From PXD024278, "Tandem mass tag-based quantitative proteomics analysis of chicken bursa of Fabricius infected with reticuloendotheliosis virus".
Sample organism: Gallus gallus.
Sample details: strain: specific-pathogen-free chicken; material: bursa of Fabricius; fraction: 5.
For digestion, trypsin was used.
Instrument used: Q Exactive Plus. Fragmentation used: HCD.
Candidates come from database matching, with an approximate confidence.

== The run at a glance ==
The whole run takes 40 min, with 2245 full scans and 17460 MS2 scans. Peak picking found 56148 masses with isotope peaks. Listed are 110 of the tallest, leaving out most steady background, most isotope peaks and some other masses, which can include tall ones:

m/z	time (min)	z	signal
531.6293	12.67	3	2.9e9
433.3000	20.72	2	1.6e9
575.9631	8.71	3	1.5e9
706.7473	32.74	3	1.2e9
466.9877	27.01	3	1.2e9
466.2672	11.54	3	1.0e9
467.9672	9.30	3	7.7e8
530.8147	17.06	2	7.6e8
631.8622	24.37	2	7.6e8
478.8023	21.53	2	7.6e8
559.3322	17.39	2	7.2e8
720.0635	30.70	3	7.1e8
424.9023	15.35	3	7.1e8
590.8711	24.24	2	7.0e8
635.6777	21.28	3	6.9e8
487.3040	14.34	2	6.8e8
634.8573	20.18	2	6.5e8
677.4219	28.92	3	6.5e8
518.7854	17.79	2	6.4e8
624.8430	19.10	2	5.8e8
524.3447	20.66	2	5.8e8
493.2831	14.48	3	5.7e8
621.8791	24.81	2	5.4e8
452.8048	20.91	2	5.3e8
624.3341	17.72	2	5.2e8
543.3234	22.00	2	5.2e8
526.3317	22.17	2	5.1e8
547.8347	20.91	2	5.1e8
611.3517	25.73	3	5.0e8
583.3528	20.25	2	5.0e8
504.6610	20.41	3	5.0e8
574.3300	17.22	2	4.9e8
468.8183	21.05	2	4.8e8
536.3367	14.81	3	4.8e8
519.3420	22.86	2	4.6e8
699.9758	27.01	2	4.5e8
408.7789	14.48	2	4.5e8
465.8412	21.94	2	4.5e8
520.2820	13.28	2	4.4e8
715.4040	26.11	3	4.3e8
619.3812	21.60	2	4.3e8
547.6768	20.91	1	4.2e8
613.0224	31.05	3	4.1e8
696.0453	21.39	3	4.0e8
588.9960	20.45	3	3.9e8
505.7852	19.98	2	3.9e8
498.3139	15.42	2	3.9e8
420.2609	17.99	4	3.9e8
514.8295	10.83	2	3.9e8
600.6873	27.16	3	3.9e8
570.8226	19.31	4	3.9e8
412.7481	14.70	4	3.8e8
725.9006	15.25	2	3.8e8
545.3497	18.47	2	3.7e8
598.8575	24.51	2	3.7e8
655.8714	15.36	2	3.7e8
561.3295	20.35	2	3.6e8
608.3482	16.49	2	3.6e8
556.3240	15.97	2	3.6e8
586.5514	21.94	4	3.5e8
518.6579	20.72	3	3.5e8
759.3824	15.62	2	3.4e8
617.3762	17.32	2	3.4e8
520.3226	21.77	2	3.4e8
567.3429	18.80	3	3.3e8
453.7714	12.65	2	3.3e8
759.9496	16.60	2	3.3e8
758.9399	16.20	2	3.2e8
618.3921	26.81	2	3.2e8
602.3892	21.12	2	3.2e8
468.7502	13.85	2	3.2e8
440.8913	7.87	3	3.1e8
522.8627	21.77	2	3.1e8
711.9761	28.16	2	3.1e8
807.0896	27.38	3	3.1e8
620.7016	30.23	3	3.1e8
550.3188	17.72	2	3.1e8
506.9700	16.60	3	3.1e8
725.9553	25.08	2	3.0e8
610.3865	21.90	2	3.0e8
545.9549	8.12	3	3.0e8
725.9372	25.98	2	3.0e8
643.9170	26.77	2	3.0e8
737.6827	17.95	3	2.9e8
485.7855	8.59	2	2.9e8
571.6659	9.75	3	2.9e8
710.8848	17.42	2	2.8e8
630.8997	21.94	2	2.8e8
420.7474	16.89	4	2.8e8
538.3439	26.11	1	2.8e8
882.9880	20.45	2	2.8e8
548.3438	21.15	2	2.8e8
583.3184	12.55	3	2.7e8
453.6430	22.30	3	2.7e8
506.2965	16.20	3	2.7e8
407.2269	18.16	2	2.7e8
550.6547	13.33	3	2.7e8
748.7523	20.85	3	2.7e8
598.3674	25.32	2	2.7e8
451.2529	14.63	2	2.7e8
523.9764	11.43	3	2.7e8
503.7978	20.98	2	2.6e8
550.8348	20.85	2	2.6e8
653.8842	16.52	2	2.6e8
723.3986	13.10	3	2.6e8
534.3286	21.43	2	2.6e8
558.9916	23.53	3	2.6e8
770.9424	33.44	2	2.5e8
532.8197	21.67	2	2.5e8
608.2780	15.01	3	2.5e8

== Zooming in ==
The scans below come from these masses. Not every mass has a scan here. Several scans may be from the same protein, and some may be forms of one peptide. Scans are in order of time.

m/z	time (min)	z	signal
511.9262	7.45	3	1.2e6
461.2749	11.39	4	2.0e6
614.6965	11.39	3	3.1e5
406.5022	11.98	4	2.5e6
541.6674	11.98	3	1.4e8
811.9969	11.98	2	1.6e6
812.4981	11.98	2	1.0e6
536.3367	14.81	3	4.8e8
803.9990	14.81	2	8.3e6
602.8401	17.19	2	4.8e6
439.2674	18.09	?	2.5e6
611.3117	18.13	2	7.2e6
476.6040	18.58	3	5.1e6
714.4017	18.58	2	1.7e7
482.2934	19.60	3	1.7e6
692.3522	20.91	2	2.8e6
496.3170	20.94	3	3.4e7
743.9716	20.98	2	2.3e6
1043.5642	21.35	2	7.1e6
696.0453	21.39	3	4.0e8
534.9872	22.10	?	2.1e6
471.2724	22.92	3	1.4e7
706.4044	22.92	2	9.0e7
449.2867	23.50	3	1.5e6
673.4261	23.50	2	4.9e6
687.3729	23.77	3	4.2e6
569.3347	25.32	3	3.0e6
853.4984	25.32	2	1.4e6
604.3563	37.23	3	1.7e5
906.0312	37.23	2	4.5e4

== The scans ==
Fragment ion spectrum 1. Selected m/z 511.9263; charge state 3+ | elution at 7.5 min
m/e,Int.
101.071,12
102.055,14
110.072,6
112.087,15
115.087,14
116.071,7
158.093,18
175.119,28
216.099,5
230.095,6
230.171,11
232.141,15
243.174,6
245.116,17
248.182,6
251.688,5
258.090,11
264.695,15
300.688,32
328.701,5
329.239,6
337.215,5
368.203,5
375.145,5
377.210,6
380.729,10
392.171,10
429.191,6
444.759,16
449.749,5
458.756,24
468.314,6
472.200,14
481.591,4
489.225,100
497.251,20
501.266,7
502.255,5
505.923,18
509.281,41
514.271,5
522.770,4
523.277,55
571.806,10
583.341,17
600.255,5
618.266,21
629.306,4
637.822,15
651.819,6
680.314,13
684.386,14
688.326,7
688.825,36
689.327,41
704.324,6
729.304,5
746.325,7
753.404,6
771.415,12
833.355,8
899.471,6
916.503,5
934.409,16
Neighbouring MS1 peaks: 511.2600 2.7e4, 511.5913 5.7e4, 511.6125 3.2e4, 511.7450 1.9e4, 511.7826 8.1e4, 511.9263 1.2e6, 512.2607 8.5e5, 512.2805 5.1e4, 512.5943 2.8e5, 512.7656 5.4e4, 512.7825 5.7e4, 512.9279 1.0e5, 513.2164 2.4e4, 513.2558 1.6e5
Top candidate: [TMT6plex]-VRDTSQEPC[Carbamidomethyl]GR
Confidence: very strong, 99%
Other contenders: none in contention
Ions assigned: 101.071 [immonium Q], 102.055 [immonium E], 112.087 [immonium R-NH3], 158.093 [y1-NH3], 175.119 [y1], 216.099 [internal SQ], 230.095 [internal PC[Carbamidomethyl]-CO], 230.171 [tag ion], 232.141 [y2], 243.174 [b2^2], 245.116 [y4^2], 258.090 [internal PC[Carbamidomethyl]], 300.688 [b3^2], 329.239 [b1], 375.145 [y3-NH3], 392.171 [y3], 449.749 [b6-H2O^2], 458.756 [b6^2], 468.314 [b2-NH3], 472.200 [y4-NH3], 489.225 [y4], 505.923 [parent-H2O^3], 514.271 [b7-H2O^2], 523.277 [b7^2], 571.806 [b8^2], 583.341 [b3-NH3], 600.255 [y5-H2O], 618.266 [y5], 651.819 [b9^2], 684.386 [b4-NH3], 729.304 [y6-NH3], 746.325 [y6], 771.415 [b5-NH3], 833.355 [y7], 899.471 [b6-NH3], 916.503 [b6], 934.409 [y8]

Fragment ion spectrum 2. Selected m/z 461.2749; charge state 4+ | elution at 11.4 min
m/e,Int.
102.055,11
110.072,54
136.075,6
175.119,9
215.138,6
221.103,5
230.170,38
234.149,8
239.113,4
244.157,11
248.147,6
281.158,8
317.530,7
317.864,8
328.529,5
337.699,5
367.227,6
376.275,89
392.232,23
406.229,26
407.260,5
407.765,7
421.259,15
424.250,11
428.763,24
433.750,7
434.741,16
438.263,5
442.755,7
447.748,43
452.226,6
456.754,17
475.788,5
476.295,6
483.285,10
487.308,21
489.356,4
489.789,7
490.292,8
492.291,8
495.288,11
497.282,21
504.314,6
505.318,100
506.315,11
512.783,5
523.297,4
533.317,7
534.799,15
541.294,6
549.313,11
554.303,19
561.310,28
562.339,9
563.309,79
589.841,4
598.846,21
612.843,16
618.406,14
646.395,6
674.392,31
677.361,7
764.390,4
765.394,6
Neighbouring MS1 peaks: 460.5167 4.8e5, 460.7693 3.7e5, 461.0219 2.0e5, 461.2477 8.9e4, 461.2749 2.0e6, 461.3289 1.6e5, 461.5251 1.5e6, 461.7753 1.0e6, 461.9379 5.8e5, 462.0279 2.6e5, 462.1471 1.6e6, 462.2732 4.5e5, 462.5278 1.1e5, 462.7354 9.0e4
Top candidate: [TMT6plex]-GHHLHTVGGVIEK[TMT6plex]
Confidence: very strong, 99%
Other contenders: none in contention
Ions assigned: 102.055 [immonium E], 110.072 [immonium H], 221.103 [internal HT-H2O], 230.170 [tag ion], 239.113 [internal HT], 244.157 [y2-H2O^2], 281.158 [b3^2], 337.699 [b4^2], 376.275 [y1], 406.229 [b5^2], 424.250 [b2], 447.748 [b6-H2O^2], 456.754 [b6^2], 487.308 [y2-H2O], 497.282 [b7-H2O^2], 505.318 [y2], 533.317 [a3], 534.799 [b8^2], 554.303 [b9-H2O^2], 561.310 [b3], 563.309 [b9^2], 612.843 [b10^2], 618.406 [y3], 646.395 [a4], 674.392 [b4]

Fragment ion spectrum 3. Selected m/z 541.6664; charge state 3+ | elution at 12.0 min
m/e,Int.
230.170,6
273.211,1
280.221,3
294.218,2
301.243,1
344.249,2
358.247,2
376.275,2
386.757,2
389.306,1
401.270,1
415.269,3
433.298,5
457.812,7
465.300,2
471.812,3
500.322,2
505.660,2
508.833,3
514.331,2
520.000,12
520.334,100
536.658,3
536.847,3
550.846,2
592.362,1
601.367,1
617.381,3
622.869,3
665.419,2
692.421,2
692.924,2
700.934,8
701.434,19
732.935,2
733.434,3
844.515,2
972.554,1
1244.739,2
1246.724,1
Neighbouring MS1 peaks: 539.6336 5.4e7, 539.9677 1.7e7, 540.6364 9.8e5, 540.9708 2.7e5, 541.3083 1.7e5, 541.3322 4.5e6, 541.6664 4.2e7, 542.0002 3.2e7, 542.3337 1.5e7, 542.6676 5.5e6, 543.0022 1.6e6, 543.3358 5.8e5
Top candidate: [TMT6plex]-K[TMT6plex]QGGLGTM[Oxidation]K[TMT6plex]
Confidence: strong, 90%
Other contenders: none in contention
Ions assigned: 230.170 [tag ion], 294.218 [b1^2], 358.247 [b2^2], 376.275 [y1], 386.757 [b3^2], 415.269 [b4^2], 471.812 [b5^2], 500.322 [b6^2], 520.334 [parent-CH4SO^3], 550.846 [b7^2], 617.381 [y4-CH4SO], 844.515 [y7-CH4SO]

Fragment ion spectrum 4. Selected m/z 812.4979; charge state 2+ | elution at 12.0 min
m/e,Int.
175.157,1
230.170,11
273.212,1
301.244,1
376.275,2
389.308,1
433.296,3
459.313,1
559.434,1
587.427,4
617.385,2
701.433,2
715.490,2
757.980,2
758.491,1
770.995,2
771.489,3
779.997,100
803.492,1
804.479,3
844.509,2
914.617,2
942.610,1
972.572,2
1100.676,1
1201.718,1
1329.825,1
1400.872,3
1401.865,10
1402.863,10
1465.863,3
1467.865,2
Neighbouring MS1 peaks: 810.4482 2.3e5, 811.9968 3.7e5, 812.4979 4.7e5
Top candidate: [TMT6plex]-K[TMT6plex]QGGLGTM[Oxidation]K[TMT6plex] via the M+1 peak
Confidence: moderate, 80%
Other contenders: none in contention
Ions assigned: 230.170 [tag ion], 376.275 [y1], 459.313 [y2-CH4SO], 559.434 [a1], 587.427 [b1], 617.385 [y4-CH4SO], 715.490 [b2], 779.997 [parent-CH4SO^2], 803.492 [parent-NH3^2], 844.509 [y7-CH4SO], 914.617 [a5], 942.610 [b5], 972.572 [y8-CH4SO], 1100.676 [b7]

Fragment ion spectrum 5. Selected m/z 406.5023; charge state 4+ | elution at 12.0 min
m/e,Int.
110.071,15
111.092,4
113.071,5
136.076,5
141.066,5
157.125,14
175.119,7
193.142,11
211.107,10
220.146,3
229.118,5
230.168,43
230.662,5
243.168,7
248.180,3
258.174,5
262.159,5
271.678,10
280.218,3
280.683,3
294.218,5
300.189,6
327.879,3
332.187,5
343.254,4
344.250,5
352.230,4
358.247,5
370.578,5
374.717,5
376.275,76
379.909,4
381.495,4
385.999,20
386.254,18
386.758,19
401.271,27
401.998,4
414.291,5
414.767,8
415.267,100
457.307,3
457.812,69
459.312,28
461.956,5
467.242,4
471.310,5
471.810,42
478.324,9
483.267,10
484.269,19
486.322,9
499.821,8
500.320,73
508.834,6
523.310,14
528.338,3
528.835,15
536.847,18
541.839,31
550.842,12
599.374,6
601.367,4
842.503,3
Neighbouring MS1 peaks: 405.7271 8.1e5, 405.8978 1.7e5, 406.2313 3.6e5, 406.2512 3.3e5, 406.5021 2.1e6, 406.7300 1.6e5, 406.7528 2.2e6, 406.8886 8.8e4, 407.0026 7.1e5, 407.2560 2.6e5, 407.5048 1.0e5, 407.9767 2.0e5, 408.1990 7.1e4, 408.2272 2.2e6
Same neutral mass as scan 3, in a different charge state and at about the same time. The peaks in common include that scan's b1^2, b2^2, b3^2, b4^2, b5^2, b6^2, b7^2 and y1.
Top candidate: [TMT6plex]-K[TMT6plex]QGGLGTM[Oxidation]K[TMT6plex]
Confidence: very strong, 99%
Other contenders: none in contention
Ions assigned: 230.168 [tag ion], 262.159 [y2^2], 294.218 [b1^2], 332.187 [y4-H2O^2], 358.247 [b2^2], 376.275 [y1], 386.758 [b3^2], 401.998 [parent-H2O^4], 415.267 [b4^2], 459.312 [y2-CH4SO], 471.810 [b5^2], 500.320 [b6^2], 523.310 [y2], 541.839 [b7-H2O^2], 550.842 [b7^2]

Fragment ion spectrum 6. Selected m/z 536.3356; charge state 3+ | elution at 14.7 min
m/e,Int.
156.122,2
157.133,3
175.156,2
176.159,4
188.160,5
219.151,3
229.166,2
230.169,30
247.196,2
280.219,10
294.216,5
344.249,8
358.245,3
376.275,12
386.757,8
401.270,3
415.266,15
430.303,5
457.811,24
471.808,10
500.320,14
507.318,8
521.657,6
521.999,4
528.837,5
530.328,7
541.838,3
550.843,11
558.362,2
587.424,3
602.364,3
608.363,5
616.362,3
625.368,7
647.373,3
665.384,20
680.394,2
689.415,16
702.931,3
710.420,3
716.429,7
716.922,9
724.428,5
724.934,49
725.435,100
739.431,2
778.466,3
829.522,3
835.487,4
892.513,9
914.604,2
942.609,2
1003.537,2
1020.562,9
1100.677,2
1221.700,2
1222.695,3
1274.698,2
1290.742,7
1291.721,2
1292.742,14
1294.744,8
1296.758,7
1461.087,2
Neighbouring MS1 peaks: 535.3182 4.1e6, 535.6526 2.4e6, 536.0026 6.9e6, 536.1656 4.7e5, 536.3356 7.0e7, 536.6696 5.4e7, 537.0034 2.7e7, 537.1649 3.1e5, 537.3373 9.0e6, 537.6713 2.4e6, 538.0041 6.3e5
Compared with scan 3, the neutral mass is about 15.99 Da lighter. Shared peaks include that scan's b1^2, b2^2, b3^2, b4^2, b5^2, b6^2, b7^2 and y1.
Top candidate: [TMT6plex]-K[TMT6plex]QGGLGTMK[TMT6plex]
Confidence: very strong, 99%
Other contenders: none in contention
Ions assigned: 230.169 [tag ion], 294.216 [b1^2], 358.245 [b2^2], 376.275 [y1], 386.757 [b3^2], 415.266 [b4^2], 471.808 [b5^2], 500.320 [b6^2], 507.318 [y2], 530.328 [parent-H2O^3], 541.838 [b7-H2O^2], 550.843 [b7^2], 587.424 [b1], 608.363 [y3], 616.362 [b8^2], 647.373 [y4-H2O], 665.384 [y4], 778.466 [y5], 829.522 [b4], 835.487 [y6], 892.513 [y7], 942.609 [b5], 1003.537 [y8-NH3], 1020.562 [y8], 1100.677 [b7]

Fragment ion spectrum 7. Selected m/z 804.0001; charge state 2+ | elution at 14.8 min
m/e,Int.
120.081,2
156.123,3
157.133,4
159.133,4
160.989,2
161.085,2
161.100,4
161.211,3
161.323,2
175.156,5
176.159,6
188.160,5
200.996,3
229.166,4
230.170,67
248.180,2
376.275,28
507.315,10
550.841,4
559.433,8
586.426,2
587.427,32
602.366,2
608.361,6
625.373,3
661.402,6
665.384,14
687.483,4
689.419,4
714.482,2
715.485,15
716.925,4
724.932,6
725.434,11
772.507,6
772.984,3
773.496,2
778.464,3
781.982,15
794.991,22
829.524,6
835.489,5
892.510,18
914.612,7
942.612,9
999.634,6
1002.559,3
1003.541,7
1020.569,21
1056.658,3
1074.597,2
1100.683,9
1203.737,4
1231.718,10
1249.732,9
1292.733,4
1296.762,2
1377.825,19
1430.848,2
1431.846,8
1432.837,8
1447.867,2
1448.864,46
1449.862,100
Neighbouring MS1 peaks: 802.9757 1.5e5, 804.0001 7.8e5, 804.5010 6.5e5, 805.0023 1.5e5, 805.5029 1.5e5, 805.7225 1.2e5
Same neutral mass as scan 6, in a different charge state and at about the same time. Recurring here: that scan's y1, y2, y3, y4, y5, y6, y7 and y8.
Top candidate: [TMT6plex]-K[TMT6plex]QGGLGTMK[TMT6plex]
Confidence: very strong, 99%
Other contenders: none in contention
Ions assigned: 230.170 [tag ion], 376.275 [y1], 507.315 [y2], 550.841 [b7^2], 559.433 [a1], 587.427 [b1], 608.361 [y3], 665.384 [y4], 687.483 [a2], 715.485 [b2], 772.507 [b3], 778.464 [y5], 794.991 [parent-H2O^2], 829.524 [b4], 835.489 [y6], 892.510 [y7], 914.612 [a5], 942.612 [b5], 999.634 [b6], 1002.559 [y8-H2O], 1003.541 [y8-NH3], 1020.569 [y8], 1100.683 [b7], 1231.718 [b8]

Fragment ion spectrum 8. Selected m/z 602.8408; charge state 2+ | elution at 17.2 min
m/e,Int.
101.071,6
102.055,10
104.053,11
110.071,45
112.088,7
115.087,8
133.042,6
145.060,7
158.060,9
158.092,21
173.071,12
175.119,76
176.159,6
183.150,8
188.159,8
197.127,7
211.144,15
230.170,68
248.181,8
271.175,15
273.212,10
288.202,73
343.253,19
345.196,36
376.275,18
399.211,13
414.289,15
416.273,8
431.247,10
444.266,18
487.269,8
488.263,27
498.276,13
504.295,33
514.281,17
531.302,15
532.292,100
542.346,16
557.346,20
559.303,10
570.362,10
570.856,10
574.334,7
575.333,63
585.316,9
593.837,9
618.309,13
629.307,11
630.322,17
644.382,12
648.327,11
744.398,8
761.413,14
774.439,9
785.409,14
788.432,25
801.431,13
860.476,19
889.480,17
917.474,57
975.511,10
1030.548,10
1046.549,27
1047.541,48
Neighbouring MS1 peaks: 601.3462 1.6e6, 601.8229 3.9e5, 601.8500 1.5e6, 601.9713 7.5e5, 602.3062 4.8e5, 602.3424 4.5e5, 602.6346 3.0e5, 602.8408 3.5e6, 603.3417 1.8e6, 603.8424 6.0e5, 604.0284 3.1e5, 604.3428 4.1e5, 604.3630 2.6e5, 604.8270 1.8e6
Top candidate: [TMT6plex]-DVLSSGEIR
Confidence: very strong, 99%
Other contenders: none in contention
Ions assigned: 102.055 [immonium E], 112.088 [immonium R-NH3], 158.092 [y1-NH3], 175.119 [y1], 230.170 [tag ion], 271.175 [y2-NH3], 288.202 [y2], 345.196 [b1], 416.273 [a2], 444.266 [b2], 557.346 [b3], 593.837 [parent-H2O^2], 630.322 [y6-H2O], 644.382 [b4], 648.327 [y6], 761.413 [y7], 788.432 [b6], 860.476 [y8], 889.480 [a7], 917.474 [b7], 1030.548 [b8]

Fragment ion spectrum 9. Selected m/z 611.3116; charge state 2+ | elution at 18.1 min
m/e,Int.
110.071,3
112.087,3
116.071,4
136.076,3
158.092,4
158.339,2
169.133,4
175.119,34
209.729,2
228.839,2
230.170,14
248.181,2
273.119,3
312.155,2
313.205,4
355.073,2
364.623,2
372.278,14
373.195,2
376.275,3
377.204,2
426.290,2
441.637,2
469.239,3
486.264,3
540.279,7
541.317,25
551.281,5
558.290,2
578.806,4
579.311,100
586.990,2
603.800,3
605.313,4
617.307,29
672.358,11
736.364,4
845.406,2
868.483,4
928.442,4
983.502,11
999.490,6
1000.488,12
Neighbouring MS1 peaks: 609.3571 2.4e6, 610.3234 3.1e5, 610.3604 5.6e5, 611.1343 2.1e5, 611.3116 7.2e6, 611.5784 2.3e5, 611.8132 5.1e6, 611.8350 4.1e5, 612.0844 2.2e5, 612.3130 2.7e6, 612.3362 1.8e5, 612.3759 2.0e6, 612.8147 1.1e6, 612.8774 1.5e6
Top candidate: [TMT6plex]-M[Oxidation]IDMPVDR
Confidence: strong, 95%
Other contenders: none in contention
Ions assigned: 112.087 [immonium R-NH3], 158.092 [y1-NH3], 175.119 [y1], 230.170 [tag ion], 273.119 [y2-NH3], 312.155 [internal PVD], 377.204 [b1], 426.290 [b2-CH4SO], 469.239 [y4-NH3], 486.264 [y4], 541.317 [b3-CH4SO], 579.311 [parent-CH4SO^2], 605.313 [b3], 617.307 [y5], 672.358 [b4-CH4SO], 736.364 [b4], 845.406 [y7], 983.502 [b7-CH4SO]

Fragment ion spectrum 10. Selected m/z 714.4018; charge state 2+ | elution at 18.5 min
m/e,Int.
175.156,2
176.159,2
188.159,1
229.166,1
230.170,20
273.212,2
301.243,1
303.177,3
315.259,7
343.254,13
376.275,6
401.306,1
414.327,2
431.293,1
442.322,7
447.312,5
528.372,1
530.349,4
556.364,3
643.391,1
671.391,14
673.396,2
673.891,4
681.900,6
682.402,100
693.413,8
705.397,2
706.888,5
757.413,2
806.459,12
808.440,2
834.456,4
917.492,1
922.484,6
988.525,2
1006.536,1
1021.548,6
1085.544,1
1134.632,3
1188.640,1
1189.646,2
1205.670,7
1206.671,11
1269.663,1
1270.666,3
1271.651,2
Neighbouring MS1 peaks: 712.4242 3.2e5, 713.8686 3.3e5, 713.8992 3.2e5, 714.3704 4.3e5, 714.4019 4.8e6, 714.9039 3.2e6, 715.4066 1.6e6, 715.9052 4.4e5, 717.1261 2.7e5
Top candidate: [TMT6plex]-LVNDYM[Oxidation]AK[TMT6plex]
Confidence: very strong, 99%
Other contenders: none in contention
Ions assigned: 230.170 [tag ion], 315.259 [a1], 343.254 [b1], 376.275 [y1], 414.327 [a2], 442.322 [b2], 447.312 [y2], 528.372 [a3], 530.349 [y3-CH4SO], 556.364 [b3], 671.391 [b4], 682.402 [parent-CH4SO^2], 693.413 [y4-CH4SO], 705.397 [parent-H2O^2], 757.413 [y4], 806.459 [a5], 808.440 [y5-CH4SO], 834.456 [b5], 917.492 [b6-CH4SO], 922.484 [y6-CH4SO], 988.525 [b7-CH4SO], 1021.548 [y7-CH4SO], 1085.544 [y7]

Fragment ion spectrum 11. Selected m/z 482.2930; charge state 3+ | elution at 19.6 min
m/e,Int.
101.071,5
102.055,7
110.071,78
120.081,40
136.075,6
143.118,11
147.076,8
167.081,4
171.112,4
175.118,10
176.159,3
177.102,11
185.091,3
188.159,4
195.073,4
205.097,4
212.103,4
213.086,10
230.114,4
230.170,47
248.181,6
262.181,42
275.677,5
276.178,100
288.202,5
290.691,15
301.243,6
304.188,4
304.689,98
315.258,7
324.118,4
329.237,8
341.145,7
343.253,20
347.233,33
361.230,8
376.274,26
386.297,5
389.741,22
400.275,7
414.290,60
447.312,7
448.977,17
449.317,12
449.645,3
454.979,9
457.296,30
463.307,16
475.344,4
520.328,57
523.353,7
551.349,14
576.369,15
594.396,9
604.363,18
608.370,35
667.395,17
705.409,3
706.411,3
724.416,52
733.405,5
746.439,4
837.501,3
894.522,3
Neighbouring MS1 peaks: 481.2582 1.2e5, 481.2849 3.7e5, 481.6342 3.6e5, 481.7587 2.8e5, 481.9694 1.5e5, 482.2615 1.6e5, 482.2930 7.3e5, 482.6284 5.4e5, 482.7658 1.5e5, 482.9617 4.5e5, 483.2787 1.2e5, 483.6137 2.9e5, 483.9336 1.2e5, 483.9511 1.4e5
Top candidate: [TMT6plex]-LAHGIGFGSK[TMT6plex]
Confidence: very strong, 99%
Other contenders: none in contention
Ions assigned: 110.071 [immonium H], 120.081 [immonium F], 143.118 [internal GI-CO], 171.112 [internal GI], 177.102 [internal GF-CO], 205.097 [internal GF], 230.170 [tag ion], 276.178 [b3^2], 304.689 [b4^2], 315.258 [a1], 343.253 [b1], 361.230 [b5^2], 376.274 [y1], 386.297 [a2], 389.741 [b6^2], 414.290 [b2], 463.307 [y2], 520.328 [y3], 523.353 [a3], 551.349 [b3], 608.370 [b4], 667.395 [y4], 706.411 [y5-H2O], 724.416 [y5], 837.501 [y6], 894.522 [y7]

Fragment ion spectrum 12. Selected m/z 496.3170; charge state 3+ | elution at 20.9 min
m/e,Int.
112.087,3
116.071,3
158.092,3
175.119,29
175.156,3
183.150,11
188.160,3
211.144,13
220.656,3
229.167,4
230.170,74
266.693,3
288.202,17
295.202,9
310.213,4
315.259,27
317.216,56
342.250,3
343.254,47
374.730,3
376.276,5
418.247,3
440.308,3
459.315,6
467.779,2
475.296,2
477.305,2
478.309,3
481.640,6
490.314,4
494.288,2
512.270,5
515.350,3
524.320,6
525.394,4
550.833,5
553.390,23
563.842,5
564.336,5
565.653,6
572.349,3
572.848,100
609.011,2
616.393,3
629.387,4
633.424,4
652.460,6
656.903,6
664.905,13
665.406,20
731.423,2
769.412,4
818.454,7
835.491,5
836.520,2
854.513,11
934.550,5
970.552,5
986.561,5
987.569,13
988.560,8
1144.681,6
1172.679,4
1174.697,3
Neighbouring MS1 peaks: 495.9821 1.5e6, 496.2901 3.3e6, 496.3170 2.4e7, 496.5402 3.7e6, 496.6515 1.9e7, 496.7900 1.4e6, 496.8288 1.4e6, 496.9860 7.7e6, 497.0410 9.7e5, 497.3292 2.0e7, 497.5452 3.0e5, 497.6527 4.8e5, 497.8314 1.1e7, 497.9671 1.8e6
Top candidate: [TMT6plex]-IPLVSDTK[TMT6plex]R
Confidence: very strong, 99%
Other contenders: none in contention
Ions assigned: 112.087 [immonium R-NH3], 158.092 [y1-NH3], 175.119 [y1], 183.150 [internal PL-CO], 211.144 [internal PL], 230.170 [tag ion], 266.693 [y2^2], 310.213 [internal PLV], 315.259 [a1], 317.216 [y3^2], 343.254 [b1], 374.730 [y4^2], 418.247 [y5^2], 440.308 [b2], 459.315 [internal TK[TMT6plex]], 467.779 [y6^2], 490.314 [parent-H2O^3], 512.270 [internal PLVSD], 515.350 [y2-NH3], 524.320 [y7^2], 525.394 [a3], 553.390 [b3], 563.842 [y8-H2O^2], 564.336 [y8-NH3^2], 572.848 [y8^2], 616.393 [y3-NH3], 633.424 [y3], 652.460 [b4], 731.423 [y4-NH3], 818.454 [y5-NH3], 835.491 [y5], 854.513 [b6], 934.550 [y6], 1144.681 [y8]

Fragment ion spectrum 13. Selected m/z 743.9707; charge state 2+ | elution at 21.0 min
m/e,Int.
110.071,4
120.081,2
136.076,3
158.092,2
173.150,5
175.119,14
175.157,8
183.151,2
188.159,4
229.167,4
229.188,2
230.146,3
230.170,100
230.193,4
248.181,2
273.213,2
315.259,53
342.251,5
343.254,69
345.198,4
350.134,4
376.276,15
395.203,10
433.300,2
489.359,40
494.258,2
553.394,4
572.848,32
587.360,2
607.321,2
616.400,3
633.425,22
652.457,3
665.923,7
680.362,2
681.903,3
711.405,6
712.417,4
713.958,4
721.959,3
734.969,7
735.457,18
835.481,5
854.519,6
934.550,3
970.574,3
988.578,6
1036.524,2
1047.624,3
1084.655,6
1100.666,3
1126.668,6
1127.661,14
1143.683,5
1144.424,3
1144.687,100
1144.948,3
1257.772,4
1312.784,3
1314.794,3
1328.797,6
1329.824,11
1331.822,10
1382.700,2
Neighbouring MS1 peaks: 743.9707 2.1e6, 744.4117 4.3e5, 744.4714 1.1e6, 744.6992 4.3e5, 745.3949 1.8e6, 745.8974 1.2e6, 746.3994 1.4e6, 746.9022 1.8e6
Same neutral mass as scan 12, in a different charge state and at about the same time. The peaks in common include that scan's b4, b6, y1, y3, y5, y6, y8 and y8^2.
Top candidate: [TMT6plex]-IPLVSDTK[TMT6plex]R
Confidence: very strong, 98%
Other contenders: none in contention
Ions assigned: 158.092 [y1-NH3], 175.119 [y1], 230.170 [tag ion], 315.259 [a1], 343.254 [b1], 553.394 [b3], 572.848 [y8^2], 616.400 [y3-NH3], 633.425 [y3], 652.457 [b4], 734.969 [parent-H2O^2], 735.457 [parent-NH3^2], 835.481 [y5], 854.519 [b6], 934.550 [y6], 1126.668 [y8-H2O], 1127.661 [y8-NH3], 1144.687 [y8]

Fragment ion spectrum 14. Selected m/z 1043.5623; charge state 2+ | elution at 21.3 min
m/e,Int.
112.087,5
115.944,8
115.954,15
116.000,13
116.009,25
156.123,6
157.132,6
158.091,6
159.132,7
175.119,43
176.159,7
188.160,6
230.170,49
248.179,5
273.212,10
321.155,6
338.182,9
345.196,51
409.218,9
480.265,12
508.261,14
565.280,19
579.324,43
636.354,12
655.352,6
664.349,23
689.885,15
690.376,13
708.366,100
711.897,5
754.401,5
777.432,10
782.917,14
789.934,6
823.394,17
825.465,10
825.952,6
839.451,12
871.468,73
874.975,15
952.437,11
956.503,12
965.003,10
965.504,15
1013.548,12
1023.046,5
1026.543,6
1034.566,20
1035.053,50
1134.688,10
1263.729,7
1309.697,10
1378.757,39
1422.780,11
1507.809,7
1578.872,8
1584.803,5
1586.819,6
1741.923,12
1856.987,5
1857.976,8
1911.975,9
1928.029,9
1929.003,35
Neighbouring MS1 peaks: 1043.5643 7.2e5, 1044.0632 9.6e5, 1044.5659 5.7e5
Top candidate: [TMT6plex]-DYGVLK[TMT6plex]EDEGIAYR
Confidence: very strong, 99%
Other contenders: none in contention
Ions assigned: 112.087 [immonium R-NH3], 158.091 [y1-NH3], 175.119 [y1], 230.170 [tag ion], 321.155 [y2-NH3], 338.182 [y2], 345.196 [b1], 409.218 [y3], 480.265 [a2], 508.261 [b2], 565.280 [b3], 579.324 [y5], 636.354 [a4], 655.352 [y9^2], 664.349 [b4], 689.885 [b8^2], 708.366 [y6], 711.897 [y10^2], 754.401 [b9^2], 777.432 [b5], 782.917 [b10^2], 789.934 [y12^2], 823.394 [y7], 839.451 [b11^2], 871.468 [y13^2], 874.975 [b12^2], 952.437 [y8], 956.503 [b13^2], 1034.566 [parent-H2O^2], 1035.053 [parent-NH3^2], 1134.688 [b6], 1263.729 [b7], 1309.697 [y9], 1378.757 [b8], 1422.780 [y10], 1507.809 [b9], 1578.872 [y12], 1741.923 [y13]

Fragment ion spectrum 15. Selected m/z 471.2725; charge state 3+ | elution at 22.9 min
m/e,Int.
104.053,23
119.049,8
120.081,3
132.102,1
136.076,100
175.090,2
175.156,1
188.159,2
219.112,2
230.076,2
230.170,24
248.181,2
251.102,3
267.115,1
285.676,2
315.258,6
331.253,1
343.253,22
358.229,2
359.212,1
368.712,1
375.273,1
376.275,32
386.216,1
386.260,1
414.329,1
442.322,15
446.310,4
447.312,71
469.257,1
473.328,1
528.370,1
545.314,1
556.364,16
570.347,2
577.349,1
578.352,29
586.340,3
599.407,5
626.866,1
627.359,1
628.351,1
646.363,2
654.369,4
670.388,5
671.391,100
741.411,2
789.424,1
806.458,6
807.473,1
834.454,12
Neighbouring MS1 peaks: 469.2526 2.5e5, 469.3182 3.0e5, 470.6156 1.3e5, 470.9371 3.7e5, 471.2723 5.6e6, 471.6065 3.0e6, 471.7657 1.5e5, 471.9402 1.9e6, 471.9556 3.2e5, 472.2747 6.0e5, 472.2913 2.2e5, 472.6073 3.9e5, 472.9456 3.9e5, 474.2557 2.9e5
Relative to scan 10, the neutral mass is about 15.99 Da lighter. Recurring here: that scan's b1, b2, b3, b4, b5, y1 and y2. Moved by the same mass: scan 10's y4 to 741.411.
Top candidate: [TMT6plex]-LVNDYMAK[TMT6plex]
Confidence: very strong, 99%
Other contenders: none in contention
Ions assigned: 104.053 [immonium M], 136.076 [immonium Y], 230.076 [internal ND], 230.170 [tag ion], 315.258 [a1], 343.253 [b1], 376.275 [y1], 414.329 [a2], 442.322 [b2], 447.312 [y2], 528.370 [a3], 556.364 [b3], 578.352 [y3], 654.369 [b4-NH3], 671.391 [b4], 741.411 [y4], 806.458 [a5], 834.454 [b5]

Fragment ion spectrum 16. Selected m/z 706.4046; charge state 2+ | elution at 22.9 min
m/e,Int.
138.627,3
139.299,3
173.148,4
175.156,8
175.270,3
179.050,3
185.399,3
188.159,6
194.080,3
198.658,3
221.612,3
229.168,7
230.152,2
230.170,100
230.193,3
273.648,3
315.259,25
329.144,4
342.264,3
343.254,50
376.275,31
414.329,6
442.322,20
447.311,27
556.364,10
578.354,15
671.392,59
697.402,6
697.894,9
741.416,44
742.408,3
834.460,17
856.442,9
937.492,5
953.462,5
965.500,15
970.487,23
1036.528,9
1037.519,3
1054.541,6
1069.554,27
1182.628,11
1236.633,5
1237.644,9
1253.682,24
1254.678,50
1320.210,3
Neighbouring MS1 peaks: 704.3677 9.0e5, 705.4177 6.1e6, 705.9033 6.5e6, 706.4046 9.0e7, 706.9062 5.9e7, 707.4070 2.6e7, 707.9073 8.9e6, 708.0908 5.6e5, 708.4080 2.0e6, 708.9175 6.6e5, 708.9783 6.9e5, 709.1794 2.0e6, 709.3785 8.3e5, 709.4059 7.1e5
Same neutral mass as scan 15, in a different charge state and at about the same time. Shared peaks include that scan's b2, b3, b4, b5, y1, y2, y3 and y4.
Top candidate: [TMT6plex]-LVNDYMAK[TMT6plex]
Confidence: very strong, 99%
Other contenders: none in contention
Ions assigned: 230.170 [tag ion], 315.259 [a1], 329.144 [internal VND], 343.254 [b1], 376.275 [y1], 414.329 [a2], 442.322 [b2], 447.311 [y2], 556.364 [b3], 578.354 [y3], 671.392 [b4], 697.402 [parent-H2O^2], 697.894 [parent-NH3^2], 741.416 [y4], 834.460 [b5], 856.442 [y5], 953.462 [y6-NH3], 965.500 [b6], 970.487 [y6], 1036.528 [b7], 1069.554 [y7]

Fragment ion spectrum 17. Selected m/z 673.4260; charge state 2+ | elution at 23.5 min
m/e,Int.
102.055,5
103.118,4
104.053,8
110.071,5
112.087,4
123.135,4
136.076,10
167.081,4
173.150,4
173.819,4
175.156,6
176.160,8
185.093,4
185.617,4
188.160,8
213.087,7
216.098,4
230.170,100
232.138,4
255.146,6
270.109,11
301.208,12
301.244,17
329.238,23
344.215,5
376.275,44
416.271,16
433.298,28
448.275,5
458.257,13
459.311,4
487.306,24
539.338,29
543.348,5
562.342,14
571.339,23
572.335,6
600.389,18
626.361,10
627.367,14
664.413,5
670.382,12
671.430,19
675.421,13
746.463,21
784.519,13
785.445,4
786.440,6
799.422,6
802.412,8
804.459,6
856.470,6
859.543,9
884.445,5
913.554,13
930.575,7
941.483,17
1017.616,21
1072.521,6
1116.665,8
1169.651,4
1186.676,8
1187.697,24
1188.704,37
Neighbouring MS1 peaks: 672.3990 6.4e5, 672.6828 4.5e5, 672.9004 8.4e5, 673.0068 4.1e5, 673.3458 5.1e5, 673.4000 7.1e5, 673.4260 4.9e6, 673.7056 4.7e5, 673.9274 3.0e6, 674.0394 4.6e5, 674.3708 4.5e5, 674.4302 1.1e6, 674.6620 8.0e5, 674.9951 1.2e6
Top candidate: [TMT6plex]-VSAIALEGK[TMT6plex]
Confidence: very strong, 99%
Other contenders: none in contention
Ions assigned: 102.055 [immonium E], 230.170 [tag ion], 301.244 [a1], 329.238 [b1], 376.275 [y1], 416.271 [b2], 433.298 [y2], 459.311 [a3], 487.306 [b3], 562.342 [y3], 600.389 [b4], 664.413 [parent-H2O^2], 671.430 [b5], 675.421 [y4], 746.463 [y5], 784.519 [b6], 859.543 [y6], 913.554 [b7], 930.575 [y7], 1017.616 [y8]

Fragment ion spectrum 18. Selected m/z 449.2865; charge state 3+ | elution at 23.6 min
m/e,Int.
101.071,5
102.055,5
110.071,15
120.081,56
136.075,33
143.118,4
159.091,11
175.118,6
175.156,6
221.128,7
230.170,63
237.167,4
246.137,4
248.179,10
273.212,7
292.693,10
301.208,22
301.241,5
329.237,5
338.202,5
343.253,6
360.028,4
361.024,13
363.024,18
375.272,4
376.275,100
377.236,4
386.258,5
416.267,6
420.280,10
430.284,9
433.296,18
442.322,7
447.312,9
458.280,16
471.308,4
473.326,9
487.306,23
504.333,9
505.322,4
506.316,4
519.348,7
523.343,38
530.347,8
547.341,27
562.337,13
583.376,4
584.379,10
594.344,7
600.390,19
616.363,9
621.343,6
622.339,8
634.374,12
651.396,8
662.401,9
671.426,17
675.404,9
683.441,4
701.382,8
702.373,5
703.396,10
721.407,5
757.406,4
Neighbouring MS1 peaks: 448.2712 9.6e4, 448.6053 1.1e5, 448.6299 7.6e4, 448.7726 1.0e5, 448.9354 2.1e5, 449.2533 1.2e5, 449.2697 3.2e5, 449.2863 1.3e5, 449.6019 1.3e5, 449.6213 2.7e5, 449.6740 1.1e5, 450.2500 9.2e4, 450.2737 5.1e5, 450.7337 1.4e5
Same neutral mass as scan 17, in a different charge state and at about the same time. Recurring here: that scan's b1, b2, b3, b4, b5, y1, y2 and y3.
Top candidate: [TMT6plex]-VSAIALEGK[TMT6plex]
Confidence: very strong, 99%
Other contenders: none in contention
Ions assigned: 102.055 [immonium E], 230.170 [tag ion], 301.241 [a1], 329.237 [b1], 376.275 [y1], 416.267 [b2], 433.296 [y2], 487.306 [b3], 562.337 [y3], 600.390 [b4], 671.426 [b5]

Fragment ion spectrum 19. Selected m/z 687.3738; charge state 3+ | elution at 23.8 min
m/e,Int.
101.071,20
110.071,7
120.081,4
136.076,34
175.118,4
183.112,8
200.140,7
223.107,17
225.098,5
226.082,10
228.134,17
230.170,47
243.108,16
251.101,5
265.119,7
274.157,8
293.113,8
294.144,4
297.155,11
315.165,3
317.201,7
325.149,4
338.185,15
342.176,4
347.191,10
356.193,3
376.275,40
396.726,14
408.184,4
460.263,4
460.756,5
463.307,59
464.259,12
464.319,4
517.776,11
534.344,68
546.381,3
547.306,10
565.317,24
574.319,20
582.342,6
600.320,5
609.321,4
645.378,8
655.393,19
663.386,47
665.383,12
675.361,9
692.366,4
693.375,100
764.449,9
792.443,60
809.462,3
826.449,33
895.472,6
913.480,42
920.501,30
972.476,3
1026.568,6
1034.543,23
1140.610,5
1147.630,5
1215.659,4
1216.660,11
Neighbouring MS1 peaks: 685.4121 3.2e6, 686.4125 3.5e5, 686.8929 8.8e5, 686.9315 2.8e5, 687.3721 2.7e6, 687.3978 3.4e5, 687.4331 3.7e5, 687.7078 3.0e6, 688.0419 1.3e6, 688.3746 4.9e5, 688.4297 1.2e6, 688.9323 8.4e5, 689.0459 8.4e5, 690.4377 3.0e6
Top candidate: [TMT6plex]-SFTQVQNLSYEASK[TMT6plex]
Confidence: very strong, 99%
Other contenders: none in contention
Ions assigned: 101.071 [immonium Q], 120.081 [immonium F], 136.076 [immonium Y], 200.140 [internal QV-CO], 223.107 [internal SY-CO], 228.134 [internal QV], 230.170 [tag ion], 243.108 [internal QN], 251.101 [internal SY], 265.119 [internal YE-CO], 293.113 [internal YE], 297.155 [internal NLS-H2O], 315.165 [internal NLS], 317.201 [b1], 342.176 [internal VQN], 356.193 [internal QVQ], 376.275 [y1], 463.307 [y2], 534.344 [y3], 547.306 [b3-H2O], 565.317 [b3], 645.378 [y4-H2O], 663.386 [y4], 665.383 [a4], 675.361 [b4-H2O], 693.375 [b4], 764.449 [a5], 792.443 [b5], 826.449 [y5], 895.472 [y6-H2O], 913.480 [y6], 920.501 [b6], 1026.568 [y7], 1034.543 [b7], 1140.610 [y8], 1147.630 [b8], 1216.660 [b9-H2O]

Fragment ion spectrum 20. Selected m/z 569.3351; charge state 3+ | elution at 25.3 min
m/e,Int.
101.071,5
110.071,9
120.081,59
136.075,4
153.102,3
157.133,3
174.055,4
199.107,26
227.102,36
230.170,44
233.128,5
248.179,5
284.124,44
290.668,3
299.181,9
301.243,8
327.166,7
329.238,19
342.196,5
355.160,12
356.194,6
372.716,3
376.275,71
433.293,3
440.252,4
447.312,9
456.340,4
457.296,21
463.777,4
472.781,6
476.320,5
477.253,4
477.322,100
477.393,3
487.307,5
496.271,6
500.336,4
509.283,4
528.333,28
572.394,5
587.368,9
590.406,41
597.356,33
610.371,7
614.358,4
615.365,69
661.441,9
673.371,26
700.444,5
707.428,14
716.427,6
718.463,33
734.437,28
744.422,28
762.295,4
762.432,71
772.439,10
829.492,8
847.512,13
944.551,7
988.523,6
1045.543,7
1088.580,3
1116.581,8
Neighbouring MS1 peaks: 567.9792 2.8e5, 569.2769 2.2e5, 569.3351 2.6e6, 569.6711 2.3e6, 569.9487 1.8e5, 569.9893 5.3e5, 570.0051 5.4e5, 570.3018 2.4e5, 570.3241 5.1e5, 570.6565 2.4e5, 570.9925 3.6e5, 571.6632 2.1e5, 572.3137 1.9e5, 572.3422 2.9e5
Top candidate: [TMT6plex]-VQASFPEGALTK[TMT6plex]
Confidence: very strong, 99%
Other contenders: none in contention
Ions assigned: 101.071 [immonium Q], 120.081 [immonium F], 199.107 [internal PE-CO], 227.102 [internal PE], 230.170 [tag ion], 284.124 [internal PEG], 301.243 [a1], 329.238 [b1], 355.160 [internal PEGA], 376.275 [y1], 457.296 [b2], 463.777 [y7-H2O^2], 472.781 [y7^2], 477.322 [y2], 500.336 [a3], 528.333 [b3], 572.394 [y3-H2O], 587.368 [a4], 590.406 [y3], 597.356 [b4-H2O], 615.365 [b4], 661.441 [y4], 718.463 [y5], 734.437 [a5], 744.422 [b5-H2O], 762.432 [b5], 829.492 [y6-H2O], 847.512 [y6], 944.551 [y7], 988.523 [b7], 1045.543 [b8], 1116.581 [b9]
Probable co-eluting peptide: [TMT6plex]-VTGADVPMPYAK[TMT6plex] (3+), giving 447.312 [y2], 487.307 [b3], 610.371 [y3], 673.371 [b5], 707.428 [y4], 772.439 [b6]

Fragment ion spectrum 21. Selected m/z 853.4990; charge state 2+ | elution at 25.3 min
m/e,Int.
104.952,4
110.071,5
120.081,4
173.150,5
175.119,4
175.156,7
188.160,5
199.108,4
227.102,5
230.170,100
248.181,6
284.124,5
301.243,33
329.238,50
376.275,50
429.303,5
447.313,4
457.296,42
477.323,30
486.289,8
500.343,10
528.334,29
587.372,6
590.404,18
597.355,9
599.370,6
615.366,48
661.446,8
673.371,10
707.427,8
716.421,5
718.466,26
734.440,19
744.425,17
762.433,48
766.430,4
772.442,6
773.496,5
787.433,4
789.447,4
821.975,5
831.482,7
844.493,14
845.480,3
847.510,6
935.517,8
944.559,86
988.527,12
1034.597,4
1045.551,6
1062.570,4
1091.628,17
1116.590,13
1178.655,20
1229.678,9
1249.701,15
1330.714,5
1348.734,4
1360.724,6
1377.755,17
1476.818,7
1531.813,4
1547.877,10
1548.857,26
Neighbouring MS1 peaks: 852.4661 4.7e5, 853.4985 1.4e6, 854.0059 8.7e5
The same neutral mass as scan 20, in a different charge state and at about the same time. Recurring here: that scan's b9, y1, y2, y3, y4, y5, y6 and y7.
Top candidate: [TMT6plex]-VQASFPEGALTK[TMT6plex]
Confidence: very strong, 99%
Other contenders: none in contention
Ions assigned: 120.081 [immonium F], 199.108 [internal PE-CO], 227.102 [internal PE], 230.170 [tag ion], 284.124 [internal PEG], 301.243 [a1], 329.238 [b1], 376.275 [y1], 429.303 [a2], 457.296 [b2], 477.323 [y2], 500.343 [a3], 528.334 [b3], 587.372 [a4], 590.404 [y3], 597.355 [b4-H2O], 615.366 [b4], 661.446 [y4], 718.466 [y5], 734.440 [a5], 744.425 [b5-H2O], 762.433 [b5], 844.493 [parent-H2O^2], 847.510 [y6], 944.559 [y7], 988.527 [b7], 1045.551 [b8], 1091.628 [y8], 1116.590 [b9], 1178.655 [y9], 1229.678 [b10], 1249.701 [y10], 1330.714 [b11], 1360.724 [y11-NH3], 1377.755 [y11]

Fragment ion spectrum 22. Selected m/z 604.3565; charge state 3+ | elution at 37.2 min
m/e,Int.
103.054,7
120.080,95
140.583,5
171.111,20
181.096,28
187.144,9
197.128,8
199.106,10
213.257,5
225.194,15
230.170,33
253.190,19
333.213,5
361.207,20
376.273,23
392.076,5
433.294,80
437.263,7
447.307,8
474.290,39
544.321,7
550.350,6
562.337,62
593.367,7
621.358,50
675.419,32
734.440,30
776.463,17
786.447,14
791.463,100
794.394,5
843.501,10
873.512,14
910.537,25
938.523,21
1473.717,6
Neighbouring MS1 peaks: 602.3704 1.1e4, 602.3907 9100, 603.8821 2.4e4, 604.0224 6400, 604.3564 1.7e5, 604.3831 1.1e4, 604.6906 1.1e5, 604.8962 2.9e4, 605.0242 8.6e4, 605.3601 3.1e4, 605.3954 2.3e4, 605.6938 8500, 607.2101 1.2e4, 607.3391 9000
Top candidate: [TMT6plex]-MLFLGFPTLEGK[TMT6plex]
Confidence: very strong, 99%
Other contenders: none in contention
Ions assigned: 120.080 [immonium F], 171.111 [internal LG], 181.096 [internal PT-H2O], 199.106 [internal PT], 230.170 [tag ion], 333.213 [a1], 361.207 [b1], 376.273 [y1], 433.294 [y2], 437.263 [y6^2], 474.290 [b2], 544.321 [y3-H2O], 562.337 [y3], 593.367 [a3], 621.358 [b3], 675.419 [y4], 734.440 [b4], 776.463 [y5], 791.463 [b5], 873.512 [y6], 910.537 [a6], 938.523 [b6]

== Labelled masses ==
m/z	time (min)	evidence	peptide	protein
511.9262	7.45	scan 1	[TMT6plex]-VRDTSQEPC[Carbamidomethyl]GR	ANK3
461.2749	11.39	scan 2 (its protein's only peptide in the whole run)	[TMT6plex]-GHHLHTVGGVIEK[TMT6plex]	RELL1 (rests on one peptide)
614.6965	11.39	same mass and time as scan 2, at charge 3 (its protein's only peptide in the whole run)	[TMT6plex]-GHHLHTVGGVIEK[TMT6plex]	RELL1 (rests on one peptide)
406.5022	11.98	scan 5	[TMT6plex]-K[TMT6plex]QGGLGTM[Oxidation]K[TMT6plex]	PRDX1
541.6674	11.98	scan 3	[TMT6plex]-K[TMT6plex]QGGLGTM[Oxidation]K[TMT6plex]	PRDX1
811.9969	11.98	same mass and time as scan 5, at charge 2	[TMT6plex]-K[TMT6plex]QGGLGTM[Oxidation]K[TMT6plex]	PRDX1
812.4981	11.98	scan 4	[TMT6plex]-K[TMT6plex]QGGLGTM[Oxidation]K[TMT6plex] via the M+1 peak (uncertain)	PRDX1, if the peptide is right
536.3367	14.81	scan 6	[TMT6plex]-K[TMT6plex]QGGLGTMK[TMT6plex]	PRDX1
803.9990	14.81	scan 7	[TMT6plex]-K[TMT6plex]QGGLGTMK[TMT6plex]	PRDX1
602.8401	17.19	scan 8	[TMT6plex]-DVLSSGEIR	ALG1
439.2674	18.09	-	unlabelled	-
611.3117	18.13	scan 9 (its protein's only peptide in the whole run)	[TMT6plex]-M[Oxidation]IDMPVDR	RNPS1 (rests on one peptide)
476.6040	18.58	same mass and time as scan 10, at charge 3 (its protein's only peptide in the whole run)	[TMT6plex]-LVNDYM[Oxidation]AK[TMT6plex]	S-(hydroxymethyl)glutathione dehydrogenase (Q5ZK81) (rests on one peptide)
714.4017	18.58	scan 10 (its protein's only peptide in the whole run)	[TMT6plex]-LVNDYM[Oxidation]AK[TMT6plex]	S-(hydroxymethyl)glutathione dehydrogenase (Q5ZK81) (rests on one peptide)
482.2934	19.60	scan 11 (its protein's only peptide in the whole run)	[TMT6plex]-LAHGIGFGSK[TMT6plex]	PARK7 (rests on one peptide)
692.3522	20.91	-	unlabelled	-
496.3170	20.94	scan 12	[TMT6plex]-IPLVSDTK[TMT6plex]R	PRDX1
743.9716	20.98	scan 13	[TMT6plex]-IPLVSDTK[TMT6plex]R	PRDX1
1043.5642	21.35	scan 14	[TMT6plex]-DYGVLK[TMT6plex]EDEGIAYR	PRDX1
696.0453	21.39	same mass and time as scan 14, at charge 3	[TMT6plex]-DYGVLK[TMT6plex]EDEGIAYR	PRDX1
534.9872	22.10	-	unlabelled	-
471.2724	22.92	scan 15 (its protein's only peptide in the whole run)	[TMT6plex]-LVNDYMAK[TMT6plex]	S-(hydroxymethyl)glutathione dehydrogenase (Q5ZK81) (rests on one peptide)
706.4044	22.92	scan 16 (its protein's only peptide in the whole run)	[TMT6plex]-LVNDYMAK[TMT6plex]	S-(hydroxymethyl)glutathione dehydrogenase (Q5ZK81) (rests on one peptide)
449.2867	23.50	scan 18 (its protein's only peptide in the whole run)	[TMT6plex]-VSAIALEGK[TMT6plex]	NELFB (rests on one peptide)
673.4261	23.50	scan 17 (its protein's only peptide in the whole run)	[TMT6plex]-VSAIALEGK[TMT6plex]	NELFB (rests on one peptide)
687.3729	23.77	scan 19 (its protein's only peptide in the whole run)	[TMT6plex]-SFTQVQNLSYEASK[TMT6plex]	HAUS8 (rests on one peptide)
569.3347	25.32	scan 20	[TMT6plex]-VQASFPEGALTK[TMT6plex]	ANK3
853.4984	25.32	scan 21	[TMT6plex]-VQASFPEGALTK[TMT6plex]	ANK3
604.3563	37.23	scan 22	[TMT6plex]-MLFLGFPTLEGK[TMT6plex]	ALG1
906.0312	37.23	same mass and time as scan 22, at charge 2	[TMT6plex]-MLFLGFPTLEGK[TMT6plex]	ALG1

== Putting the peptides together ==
- Scans 1, 20 and 21: 2 peptides of Ankyrin 3 (ANK3, A0A8V0XYM2). These scans cover residues 1156-1167 and 1395-1405 of its 1952 residues.
- Scans 3, 5, 6, 7, 12, 13 and 14: 3 peptides of Peroxiredoxin-1 (PRDX1, P0CB50). These scans cover residues 93-110 and 115-128 of its 199 residues. Scan 4 may belong here too.
- Scans 8 and 22: 2 peptides of Chitobiosyldiphosphodolichol beta-mannosyltransferase (ALG1, A0A8V0Z1B7). These scans cover residues 73-81 and 419-430 of its 462 residues.